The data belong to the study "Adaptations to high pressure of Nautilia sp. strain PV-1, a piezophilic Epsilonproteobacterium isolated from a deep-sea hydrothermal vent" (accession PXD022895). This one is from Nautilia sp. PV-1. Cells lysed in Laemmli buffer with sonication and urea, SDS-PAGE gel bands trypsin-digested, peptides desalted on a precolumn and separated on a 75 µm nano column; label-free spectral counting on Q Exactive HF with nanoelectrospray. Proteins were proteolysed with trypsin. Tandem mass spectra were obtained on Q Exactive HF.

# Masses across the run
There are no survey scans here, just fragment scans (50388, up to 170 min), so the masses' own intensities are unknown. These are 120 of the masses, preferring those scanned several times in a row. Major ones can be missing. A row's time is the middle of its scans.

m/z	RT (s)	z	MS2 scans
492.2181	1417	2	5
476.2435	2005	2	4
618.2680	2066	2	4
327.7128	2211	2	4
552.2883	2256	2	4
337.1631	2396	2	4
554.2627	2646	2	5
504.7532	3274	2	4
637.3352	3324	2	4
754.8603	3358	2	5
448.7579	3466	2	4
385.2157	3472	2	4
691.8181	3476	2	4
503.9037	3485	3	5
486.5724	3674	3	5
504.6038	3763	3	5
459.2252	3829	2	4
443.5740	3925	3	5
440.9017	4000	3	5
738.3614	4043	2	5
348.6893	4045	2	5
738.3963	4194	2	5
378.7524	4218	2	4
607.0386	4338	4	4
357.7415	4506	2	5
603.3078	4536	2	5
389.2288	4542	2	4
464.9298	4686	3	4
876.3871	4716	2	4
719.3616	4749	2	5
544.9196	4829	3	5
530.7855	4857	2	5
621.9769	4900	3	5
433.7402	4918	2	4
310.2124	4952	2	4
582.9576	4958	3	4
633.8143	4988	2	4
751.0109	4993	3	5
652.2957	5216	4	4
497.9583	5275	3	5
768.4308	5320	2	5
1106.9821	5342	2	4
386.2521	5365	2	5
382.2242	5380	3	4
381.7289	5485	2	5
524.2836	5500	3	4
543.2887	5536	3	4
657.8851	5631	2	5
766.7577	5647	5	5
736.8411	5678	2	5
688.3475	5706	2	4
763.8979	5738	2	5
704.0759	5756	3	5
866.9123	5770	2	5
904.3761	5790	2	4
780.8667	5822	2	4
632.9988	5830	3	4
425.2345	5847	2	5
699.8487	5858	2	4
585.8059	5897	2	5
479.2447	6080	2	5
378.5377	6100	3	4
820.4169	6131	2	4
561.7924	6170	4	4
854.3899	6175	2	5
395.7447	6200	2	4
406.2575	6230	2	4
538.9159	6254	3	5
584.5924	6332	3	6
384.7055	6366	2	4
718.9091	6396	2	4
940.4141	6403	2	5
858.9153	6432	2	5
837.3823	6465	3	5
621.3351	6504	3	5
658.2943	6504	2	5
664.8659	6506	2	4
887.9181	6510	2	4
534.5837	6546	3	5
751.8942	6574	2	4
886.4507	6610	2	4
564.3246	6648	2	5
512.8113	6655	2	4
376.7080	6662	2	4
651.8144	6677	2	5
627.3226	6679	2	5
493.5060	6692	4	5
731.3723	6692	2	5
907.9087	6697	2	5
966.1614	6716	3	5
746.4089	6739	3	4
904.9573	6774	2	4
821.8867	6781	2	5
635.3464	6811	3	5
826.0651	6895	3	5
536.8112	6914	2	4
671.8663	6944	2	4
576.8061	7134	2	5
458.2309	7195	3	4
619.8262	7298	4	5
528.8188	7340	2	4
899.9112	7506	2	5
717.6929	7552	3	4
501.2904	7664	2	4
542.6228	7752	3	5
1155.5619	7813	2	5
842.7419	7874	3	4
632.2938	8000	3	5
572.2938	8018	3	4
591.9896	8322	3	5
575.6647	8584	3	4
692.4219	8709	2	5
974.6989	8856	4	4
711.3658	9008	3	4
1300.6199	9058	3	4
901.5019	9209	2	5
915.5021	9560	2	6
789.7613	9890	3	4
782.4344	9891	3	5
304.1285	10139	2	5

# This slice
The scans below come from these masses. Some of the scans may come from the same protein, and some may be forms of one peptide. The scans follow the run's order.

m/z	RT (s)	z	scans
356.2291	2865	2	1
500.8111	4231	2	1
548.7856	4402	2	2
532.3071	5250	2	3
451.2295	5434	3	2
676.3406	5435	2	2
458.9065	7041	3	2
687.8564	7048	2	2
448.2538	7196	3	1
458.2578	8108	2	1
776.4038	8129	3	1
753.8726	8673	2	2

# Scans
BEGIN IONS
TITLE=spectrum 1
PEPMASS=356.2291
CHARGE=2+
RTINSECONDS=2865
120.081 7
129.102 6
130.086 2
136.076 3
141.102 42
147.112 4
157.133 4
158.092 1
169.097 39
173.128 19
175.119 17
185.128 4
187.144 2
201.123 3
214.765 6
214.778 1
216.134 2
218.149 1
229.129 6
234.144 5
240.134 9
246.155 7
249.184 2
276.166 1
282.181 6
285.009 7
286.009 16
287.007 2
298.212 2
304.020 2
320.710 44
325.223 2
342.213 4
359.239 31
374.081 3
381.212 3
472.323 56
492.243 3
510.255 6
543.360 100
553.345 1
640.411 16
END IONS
Matched peaks: 175.119 [y1]; 246.155 [y2]; 359.239 [y3]; 472.323 [y4]; 543.360 [y5]; 640.411 [y6]; 320.710 [y6++]; 169.097 [b2]; 240.134 [b3]; 158.092 [y1-NH3]; 229.129 [y2-NH3]; 342.213 [y3-NH3]; 141.102 [a2]; 157.133 [internal AI-CO]; 185.128 [internal AI]; 282.181 [internal PAI]; 298.212 [internal AII]
Top hit: APAIIAR
Probability correct: 99%

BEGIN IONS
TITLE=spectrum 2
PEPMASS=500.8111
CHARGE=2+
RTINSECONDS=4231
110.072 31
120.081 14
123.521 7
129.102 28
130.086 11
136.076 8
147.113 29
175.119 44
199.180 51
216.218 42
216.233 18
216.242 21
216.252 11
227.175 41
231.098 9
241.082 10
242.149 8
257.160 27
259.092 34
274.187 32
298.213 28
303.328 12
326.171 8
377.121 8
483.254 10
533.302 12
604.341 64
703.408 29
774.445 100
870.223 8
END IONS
Matched peaks: 175.119 [y1]; 274.187 [y2]; 533.302 [y5]; 604.341 [y6]; 703.408 [y7]; 774.445 [y8]; 227.175 [b2]; 298.213 [b3]; 257.160 [y2-NH3]; 199.180 [a2]; 242.149 [internal AVA]
Top hit: ILAVATSAVR
Probability correct: 99%

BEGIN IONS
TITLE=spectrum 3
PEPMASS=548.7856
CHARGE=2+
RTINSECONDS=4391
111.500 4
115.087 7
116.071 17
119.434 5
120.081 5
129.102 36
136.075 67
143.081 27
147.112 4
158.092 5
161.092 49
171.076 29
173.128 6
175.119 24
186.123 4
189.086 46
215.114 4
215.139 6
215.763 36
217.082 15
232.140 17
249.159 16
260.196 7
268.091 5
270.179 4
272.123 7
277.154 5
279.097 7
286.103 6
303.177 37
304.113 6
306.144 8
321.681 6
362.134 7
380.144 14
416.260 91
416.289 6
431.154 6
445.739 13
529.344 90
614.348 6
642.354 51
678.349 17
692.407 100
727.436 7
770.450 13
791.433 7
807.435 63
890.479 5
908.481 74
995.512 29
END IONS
Matched peaks: 175.119 [y1]; 232.140 [y2]; 303.177 [y3]; 416.260 [y4]; 529.344 [y5]; 692.407 [y6]; 807.435 [y7]; 908.481 [y8]; 995.512 [y9]; 189.086 [b2]; 158.092 [y1-NH3]; 215.114 [y2-NH3]; 890.479 [y8-H2O]; 445.739 [y8-H2O++]; 171.076 [b2-H2O]; 272.123 [b3-H2O]; 161.092 [a2]; 217.082 [internal TD]; 249.159 [internal YL-CO]; 277.154 [internal YL]; 279.097 [internal DY]; 286.103 [internal STD-H2O]; 304.113 [internal STD]; 362.134 [internal TDY-H2O]; 380.144 [internal TDY]; 136.075 [Y immonium]
Top hit: TSTDYLLAGR
Probability correct: 99%

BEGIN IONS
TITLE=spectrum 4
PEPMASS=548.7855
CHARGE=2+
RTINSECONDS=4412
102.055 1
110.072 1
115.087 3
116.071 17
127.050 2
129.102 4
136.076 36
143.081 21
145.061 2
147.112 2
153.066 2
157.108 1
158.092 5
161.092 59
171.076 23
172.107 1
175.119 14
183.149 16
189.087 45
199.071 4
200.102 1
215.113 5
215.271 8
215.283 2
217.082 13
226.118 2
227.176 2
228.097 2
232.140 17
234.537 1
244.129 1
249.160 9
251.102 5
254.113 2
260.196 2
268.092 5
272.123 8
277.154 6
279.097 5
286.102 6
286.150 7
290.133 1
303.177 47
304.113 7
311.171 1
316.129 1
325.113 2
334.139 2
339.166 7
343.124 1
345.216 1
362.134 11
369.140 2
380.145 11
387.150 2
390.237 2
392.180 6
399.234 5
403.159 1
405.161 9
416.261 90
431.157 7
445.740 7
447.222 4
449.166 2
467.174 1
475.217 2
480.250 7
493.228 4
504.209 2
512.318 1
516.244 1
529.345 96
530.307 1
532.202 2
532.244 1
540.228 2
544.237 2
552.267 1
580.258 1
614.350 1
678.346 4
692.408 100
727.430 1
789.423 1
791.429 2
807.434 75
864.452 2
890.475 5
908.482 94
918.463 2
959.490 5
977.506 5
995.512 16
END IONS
The same precursor as scan 3 and at about the same time. The peaks in common include scan 3's y2, y3, y4, y5, y6, y7, y8 and y9.
Matched peaks: 175.119 [y1]; 232.140 [y2]; 303.177 [y3]; 416.261 [y4]; 529.345 [y5]; 692.408 [y6]; 807.434 [y7]; 908.482 [y8]; 995.512 [y9]; 189.087 [b2]; 290.133 [b3]; 405.161 [b4]; 157.108 [y1-H2O]; 158.092 [y1-NH3]; 215.113 [y2-NH3]; 286.150 [y3-NH3]; 399.234 [y4-NH3]; 512.318 [y5-NH3]; 789.423 [y7-H2O]; 890.475 [y8-H2O]; 445.740 [y8-H2O++]; 977.506 [y9-H2O]; 171.076 [b2-H2O]; 272.123 [b3-H2O]; 387.150 [b4-H2O]; 161.092 [a2]; 199.071 [internal TD-H2O]; 217.082 [internal TD]; 227.176 [internal LL]; 249.160 [internal YL-CO]; 251.102 [internal DY-CO]; 277.154 [internal YL]; 279.097 [internal DY]; 286.102 [internal STD-H2O]; 304.113 [internal STD]; 362.134 [internal TDY-H2O]; 380.145 [internal TDY]; 390.237 [internal YLL]; 392.180 [internal DYL]; 467.174 [internal STDY]; 493.228 [internal TDYL]; 136.076 [Y immonium]
Top hit: TSTDYLLAGR
Probability correct: 99%

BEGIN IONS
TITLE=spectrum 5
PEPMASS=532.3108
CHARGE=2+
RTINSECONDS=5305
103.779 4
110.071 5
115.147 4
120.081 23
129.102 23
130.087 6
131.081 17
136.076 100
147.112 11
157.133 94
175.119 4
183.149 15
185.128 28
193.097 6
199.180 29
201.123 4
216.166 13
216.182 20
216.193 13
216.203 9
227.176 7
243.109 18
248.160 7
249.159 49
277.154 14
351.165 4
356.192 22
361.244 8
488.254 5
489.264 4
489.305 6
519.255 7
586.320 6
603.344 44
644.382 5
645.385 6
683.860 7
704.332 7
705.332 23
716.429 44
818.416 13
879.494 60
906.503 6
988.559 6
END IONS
Matched peaks: 147.112 [y1]; 248.160 [y2]; 361.244 [y3]; 489.305 [y4]; 603.344 [y5]; 716.429 [y6]; 879.494 [y7]; 185.128 [b2]; 129.102 [y1-H2O]; 130.087 [y1-NH3]; 586.320 [y5-NH3]; 157.133 [a2]; 243.109 [internal NQ]; 249.159 [internal LY-CO]; 277.154 [internal LY]; 356.192 [internal INQ]; 519.255 [internal YINQ]; 136.076 [Y immonium]
Top hit: ALYINQLTK
Probability correct: 99%

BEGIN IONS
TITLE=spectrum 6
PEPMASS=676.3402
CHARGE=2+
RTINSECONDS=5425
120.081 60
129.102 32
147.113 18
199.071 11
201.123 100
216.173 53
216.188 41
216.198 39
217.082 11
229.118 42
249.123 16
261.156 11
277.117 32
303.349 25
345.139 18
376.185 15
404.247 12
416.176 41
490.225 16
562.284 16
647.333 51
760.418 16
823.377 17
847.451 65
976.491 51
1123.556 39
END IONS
Matched peaks: 147.113 [y1]; 404.247 [y3]; 647.333 [y6]; 760.418 [y7]; 847.451 [y8]; 976.491 [y9]; 1123.556 [y10]; 562.284 [y10++]; 229.118 [b2]; 376.185 [b3]; 129.102 [y1-H2O]; 201.123 [a2]; 199.071 [internal ES-H2O]; 217.082 [internal ES]; 249.123 [internal FE-CO]; 277.117 [internal FE]; 120.081 [F immonium]
Top hit: DIFESLGADKEK
Probability correct: 99%

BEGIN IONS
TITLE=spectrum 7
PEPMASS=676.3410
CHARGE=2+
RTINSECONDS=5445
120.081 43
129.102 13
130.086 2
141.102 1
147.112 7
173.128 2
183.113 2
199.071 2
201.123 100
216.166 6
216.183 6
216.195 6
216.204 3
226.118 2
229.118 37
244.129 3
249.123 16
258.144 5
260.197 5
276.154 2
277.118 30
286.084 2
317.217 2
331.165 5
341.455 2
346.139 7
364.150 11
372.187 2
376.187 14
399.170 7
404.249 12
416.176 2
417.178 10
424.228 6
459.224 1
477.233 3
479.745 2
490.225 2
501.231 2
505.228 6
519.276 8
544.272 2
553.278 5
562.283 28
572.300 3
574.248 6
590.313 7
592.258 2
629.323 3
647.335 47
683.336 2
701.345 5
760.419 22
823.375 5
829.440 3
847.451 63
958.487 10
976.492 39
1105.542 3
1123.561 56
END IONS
The same precursor as scan 6 and at about the same time. The peaks in common include scan 6's y1, y3, y6, y7, y8, y9, y10 and y10++.
Matched peaks: 147.112 [y1]; 276.154 [y2]; 404.249 [y3]; 519.276 [y4]; 590.313 [y5]; 647.335 [y6]; 760.419 [y7]; 847.451 [y8]; 424.228 [y8++]; 976.492 [y9]; 1123.561 [y10]; 562.283 [y10++]; 229.118 [b2]; 376.187 [b3]; 505.228 [b4]; 592.258 [b5]; 129.102 [y1-H2O]; 130.086 [y1-NH3]; 258.144 [y2-H2O]; 572.300 [y5-H2O]; 629.323 [y6-H2O]; 829.440 [y8-H2O]; 958.487 [y9-H2O]; 479.745 [y9-H2O++]; 1105.542 [y10-H2O]; 553.278 [y10-H2O++]; 574.248 [b5-H2O]; 201.123 [a2]; 477.233 [a4]; 244.129 [internal DK]; 249.123 [internal FE-CO]; 277.118 [internal FE]; 346.139 [internal FES-H2O]; 364.150 [internal FES]; 372.187 [internal GADK]; 120.081 [F immonium]
Top hit: DIFESLGADKEK
Probability correct: 99%

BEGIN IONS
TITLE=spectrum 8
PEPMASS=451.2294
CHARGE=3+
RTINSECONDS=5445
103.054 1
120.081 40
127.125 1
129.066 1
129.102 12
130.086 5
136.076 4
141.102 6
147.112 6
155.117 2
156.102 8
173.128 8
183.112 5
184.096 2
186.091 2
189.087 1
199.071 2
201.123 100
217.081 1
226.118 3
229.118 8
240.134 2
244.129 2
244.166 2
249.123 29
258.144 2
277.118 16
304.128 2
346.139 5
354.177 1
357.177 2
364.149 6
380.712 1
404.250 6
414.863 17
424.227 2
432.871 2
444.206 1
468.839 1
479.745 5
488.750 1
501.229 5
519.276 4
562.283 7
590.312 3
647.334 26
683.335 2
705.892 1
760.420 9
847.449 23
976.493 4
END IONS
Same neutral mass as scan 6, at another charge and at about the same time. The peaks in common include that scan's b2, y1, y3, y6, y7, y8, y9 and y10++.
Matched peaks: 147.112 [y1]; 404.250 [y3]; 519.276 [y4]; 590.312 [y5]; 647.334 [y6]; 760.420 [y7]; 380.712 [y7++]; 847.449 [y8]; 424.227 [y8++]; 976.493 [y9]; 488.750 [y9++]; 562.283 [y10++]; 229.118 [b2]; 129.102 [y1-H2O]; 130.086 [y1-NH3]; 258.144 [y2-H2O]; 479.745 [y9-H2O++]; 201.123 [a2]; 129.066 [internal GA]; 189.087 [internal ES-CO]; 199.071 [internal ES-H2O]; 217.081 [internal ES]; 244.129 [internal DK]; 249.123 [internal FE-CO]; 277.118 [internal FE]; 346.139 [internal FES-H2O]; 357.177 [internal LGAD]; 364.149 [internal FES]; 444.206 [internal ADKE]; 120.081 [F immonium]
Top hit: DIFESLGADKEK
Probability correct: 99%

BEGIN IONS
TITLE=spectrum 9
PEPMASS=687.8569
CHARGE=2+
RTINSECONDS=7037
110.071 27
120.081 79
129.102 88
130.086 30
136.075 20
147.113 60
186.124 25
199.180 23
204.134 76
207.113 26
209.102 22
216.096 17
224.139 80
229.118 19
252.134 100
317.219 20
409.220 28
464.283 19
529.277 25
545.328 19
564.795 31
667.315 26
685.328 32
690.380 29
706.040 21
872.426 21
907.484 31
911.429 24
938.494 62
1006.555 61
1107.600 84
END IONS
Matched peaks: 147.113 [y1]; 204.134 [y2]; 317.219 [y3]; 464.283 [y4]; 690.380 [y6]; 938.494 [y8]; 229.118 [b2]; 685.328 [b6]; 911.429 [b8]; 129.102 [y1-H2O]; 130.086 [y1-NH3]; 186.124 [y2-H2O]; 529.277 [y9-H2O++]; 564.795 [y10-H2O++]; 667.315 [b6-H2O]; 209.102 [internal AH]; 110.071 [H immonium]; 120.081 [F immonium]
Top hit: LDAHTFPEFLGK
Probability correct: 99%

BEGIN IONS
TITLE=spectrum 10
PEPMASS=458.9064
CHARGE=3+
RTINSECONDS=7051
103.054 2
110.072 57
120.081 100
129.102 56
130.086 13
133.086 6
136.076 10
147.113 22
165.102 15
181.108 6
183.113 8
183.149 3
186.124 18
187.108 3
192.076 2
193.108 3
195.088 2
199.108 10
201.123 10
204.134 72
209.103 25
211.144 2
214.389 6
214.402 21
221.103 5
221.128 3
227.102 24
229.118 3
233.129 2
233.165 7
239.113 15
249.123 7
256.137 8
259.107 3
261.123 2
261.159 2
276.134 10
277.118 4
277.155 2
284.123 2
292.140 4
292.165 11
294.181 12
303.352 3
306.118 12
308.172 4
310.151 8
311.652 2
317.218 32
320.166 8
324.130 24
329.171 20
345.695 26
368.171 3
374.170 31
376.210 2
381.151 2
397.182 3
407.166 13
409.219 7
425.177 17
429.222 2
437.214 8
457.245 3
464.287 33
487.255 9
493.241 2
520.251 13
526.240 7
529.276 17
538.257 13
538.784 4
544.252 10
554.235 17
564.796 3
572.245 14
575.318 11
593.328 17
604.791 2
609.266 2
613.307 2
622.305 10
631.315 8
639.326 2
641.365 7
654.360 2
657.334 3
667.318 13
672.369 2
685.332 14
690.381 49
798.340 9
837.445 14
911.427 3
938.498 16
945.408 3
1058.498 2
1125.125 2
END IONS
Same neutral mass as scan 9, in a different charge state and at about the same time. Recurring here: that scan's b6, b8, y1, y2, y3, y4, y6 and y8.
Matched peaks: 147.113 [y1]; 204.134 [y2]; 317.218 [y3]; 464.287 [y4]; 593.328 [y5]; 690.381 [y6]; 345.695 [y6++]; 837.445 [y7]; 938.498 [y8]; 631.315 [y11++]; 229.118 [b2]; 437.214 [b4]; 538.257 [b5]; 685.332 [b6]; 911.427 [b8]; 1058.498 [b9]; 129.102 [y1-H2O]; 130.086 [y1-NH3]; 186.124 [y2-H2O]; 187.108 [y2-NH3]; 575.318 [y5-H2O]; 672.369 [y6-H2O]; 529.276 [y9-H2O++]; 564.796 [y10-H2O++]; 622.305 [y11-H2O++]; 520.251 [b5-H2O]; 667.318 [b6-H2O]; 201.123 [a2]; 409.219 [a4]; 657.334 [a6]; 181.108 [internal AH-CO]; 199.108 [internal PE-CO]; 209.103 [internal AH]; 221.103 [internal HT-H2O]; 221.128 [internal TF-CO]; 227.102 [internal PE]; 233.165 [internal FL-CO]; 239.113 [internal HT]; 249.123 [internal TF]; 259.107 [internal EF-H2O]; 261.159 [internal FL]; 277.118 [internal EF]; 292.140 [internal AHT-H2O]; 310.151 [internal AHT]; 324.130 [internal DAH]; 374.170 [internal FPE]; 425.177 [internal DAHT]; 487.255 [internal PEFL]; 110.072 [H immonium]; 120.081 [F immonium]
Top hit: LDAHTFPEFLGK
Probability correct: 99%

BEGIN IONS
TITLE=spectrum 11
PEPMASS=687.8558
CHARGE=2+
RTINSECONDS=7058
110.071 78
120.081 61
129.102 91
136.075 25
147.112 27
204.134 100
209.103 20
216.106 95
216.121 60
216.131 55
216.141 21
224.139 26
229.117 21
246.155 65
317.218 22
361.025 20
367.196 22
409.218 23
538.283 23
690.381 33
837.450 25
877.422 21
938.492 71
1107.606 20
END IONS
The same neutral mass as scan 10, at another charge and at about the same time. The peaks in common include scan 10's b2, y1, y2, y3, y6, y7 and y8.
Matched peaks: 147.112 [y1]; 204.134 [y2]; 317.218 [y3]; 690.381 [y6]; 837.450 [y7]; 938.492 [y8]; 538.283 [y9++]; 229.117 [b2]; 129.102 [y1-H2O]; 209.103 [internal AH]; 110.071 [H immonium]; 120.081 [F immonium]
Top hit: LDAHTFPEFLGK
Probability correct: 99%

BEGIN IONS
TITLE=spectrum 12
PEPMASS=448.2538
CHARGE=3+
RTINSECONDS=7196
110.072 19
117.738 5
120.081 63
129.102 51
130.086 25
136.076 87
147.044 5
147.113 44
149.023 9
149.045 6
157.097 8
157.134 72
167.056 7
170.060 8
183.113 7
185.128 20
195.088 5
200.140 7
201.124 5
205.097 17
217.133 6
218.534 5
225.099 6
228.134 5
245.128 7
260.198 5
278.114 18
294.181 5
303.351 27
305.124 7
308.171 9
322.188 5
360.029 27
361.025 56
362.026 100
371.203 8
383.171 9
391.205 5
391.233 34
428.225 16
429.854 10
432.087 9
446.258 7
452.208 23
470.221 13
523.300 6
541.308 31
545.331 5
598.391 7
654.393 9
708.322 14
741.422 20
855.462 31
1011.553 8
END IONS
Matched peaks: 147.113 [y1]; 371.203 [y3]; 428.225 [y4]; 541.308 [y5]; 654.393 [y6]; 741.422 [y7]; 855.462 [y8]; 1011.553 [y10]; 185.128 [b2]; 129.102 [y1-H2O]; 130.086 [y1-NH3]; 523.300 [y5-H2O]; 157.134 [a2]; 308.171 [internal LGH]; 110.072 [H immonium]; 120.081 [F immonium]
Top hit: ALFGVNSILGHSK
Probability correct: 99%

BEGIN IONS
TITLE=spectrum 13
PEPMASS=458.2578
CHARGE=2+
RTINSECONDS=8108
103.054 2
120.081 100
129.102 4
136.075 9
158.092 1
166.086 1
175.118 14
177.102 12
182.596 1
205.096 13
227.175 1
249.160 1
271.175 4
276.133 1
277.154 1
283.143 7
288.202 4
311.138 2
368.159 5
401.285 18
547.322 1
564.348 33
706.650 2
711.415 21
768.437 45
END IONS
Matched peaks: 175.118 [y1]; 288.202 [y2]; 401.285 [y3]; 564.348 [y4]; 711.415 [y5]; 768.437 [y6]; 205.096 [b2]; 158.092 [y1-NH3]; 271.175 [y2-NH3]; 547.322 [y4-NH3]; 177.102 [a2]; 227.175 [internal LL]; 249.160 [internal YL-CO]; 277.154 [internal YL]; 283.143 [internal FY-CO]; 311.138 [internal FY]; 368.159 [internal GFY]; 120.081 [F immonium]; 136.075 [Y immonium]
Top hit: FGFYLLR
Probability correct: 99%

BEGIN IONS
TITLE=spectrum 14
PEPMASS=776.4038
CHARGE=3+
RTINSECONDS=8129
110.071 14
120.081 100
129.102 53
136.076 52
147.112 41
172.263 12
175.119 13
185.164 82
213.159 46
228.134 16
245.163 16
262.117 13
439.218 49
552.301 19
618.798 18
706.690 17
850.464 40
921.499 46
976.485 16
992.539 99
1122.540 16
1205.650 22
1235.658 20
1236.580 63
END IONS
Matched peaks: 147.112 [y1]; 439.218 [y3]; 552.301 [y4]; 850.464 [y7]; 921.499 [y8]; 992.539 [y9]; 1205.650 [y12]; 213.159 [b2]; 1122.540 [b10]; 1236.580 [b12]; 618.798 [b12++]; 129.102 [y1-H2O]; 185.164 [a2]; 228.134 [internal NL]; 262.117 [internal FGG]; 120.081 [F immonium]; 136.076 [Y immonium]
Top hit: VIDGDKEAFFGGVAAANLLYEK
Probability correct: 90%

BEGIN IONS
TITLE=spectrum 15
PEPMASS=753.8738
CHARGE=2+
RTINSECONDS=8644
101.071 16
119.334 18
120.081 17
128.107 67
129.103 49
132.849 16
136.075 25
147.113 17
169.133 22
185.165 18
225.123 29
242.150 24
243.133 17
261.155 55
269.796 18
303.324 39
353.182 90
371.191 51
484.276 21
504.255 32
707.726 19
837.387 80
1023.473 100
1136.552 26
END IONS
Matched peaks: 147.113 [y1]; 261.155 [y2]; 504.255 [y4]; 837.387 [y7]; 1023.473 [y8]; 1136.552 [y9]; 243.133 [b2]; 371.191 [b3]; 484.276 [b4]; 129.103 [y1-H2O]; 225.123 [b2-H2O]; 353.182 [b3-H2O]; 128.107 [a1]; 242.150 [internal QL]; 101.071 [Q immonium]; 120.081 [F immonium]
Top hit: (+42.01)-LSQLWGFEGWNK
Probability correct: 85%

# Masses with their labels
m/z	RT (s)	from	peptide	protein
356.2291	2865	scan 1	APAIIAR	Sodium/proline symporter (B9L9T6)
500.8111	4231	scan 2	ILAVATSAVR	Guanosine pentaphosphate phosphohydrolase gppa (B9L7M2)
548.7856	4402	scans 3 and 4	TSTDYLLAGR	Sodium/proline symporter (B9L9T6)
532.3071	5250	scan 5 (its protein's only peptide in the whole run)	ALYINQLTK	DUF4492 domain-containing protein (B9L7C3) (rests on one peptide)
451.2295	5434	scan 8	DIFESLGADKEK	Sodium/proline symporter (B9L9T6)
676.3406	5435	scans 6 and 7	DIFESLGADKEK	Sodium/proline symporter (B9L9T6)
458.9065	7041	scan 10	LDAHTFPEFLGK	Sodium/proline symporter (B9L9T6)
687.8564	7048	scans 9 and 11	LDAHTFPEFLGK	Sodium/proline symporter (B9L9T6)
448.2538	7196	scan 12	ALFGVNSILGHSK	Sodium/proline symporter (B9L9T6)
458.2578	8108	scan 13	FGFYLLR	Guanosine pentaphosphate phosphohydrolase gppa (B9L7M2)
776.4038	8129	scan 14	VIDGDKEAFFGGVAAANLLYEK	Guanosine pentaphosphate phosphohydrolase gppa (B9L7M2)
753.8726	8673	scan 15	(+42.01)-LSQLWGFEGWNK	Sodium/proline symporter (B9L9T6)

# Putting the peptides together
- Scans 1, 3, 4, 6, 7, 8, 9, 10, 11, 12 and 15: 6 peptides of Sodium/proline symporter (NAMH_0994, B9L9T6, Nautilia profundicola). These scans cover residues 29-38, 103-114, 246-257, 391-402, 428-434 and 496-508 of its 547 residues.
- Scans 2, 13 and 14: 3 peptides of Guanosine pentaphosphate phosphohydrolase gppa (NAMH_0206, B9L7M2, Nautilia profundicola). These scans cover residues 26-32, 78-87 and 109-130 of its 488 residues.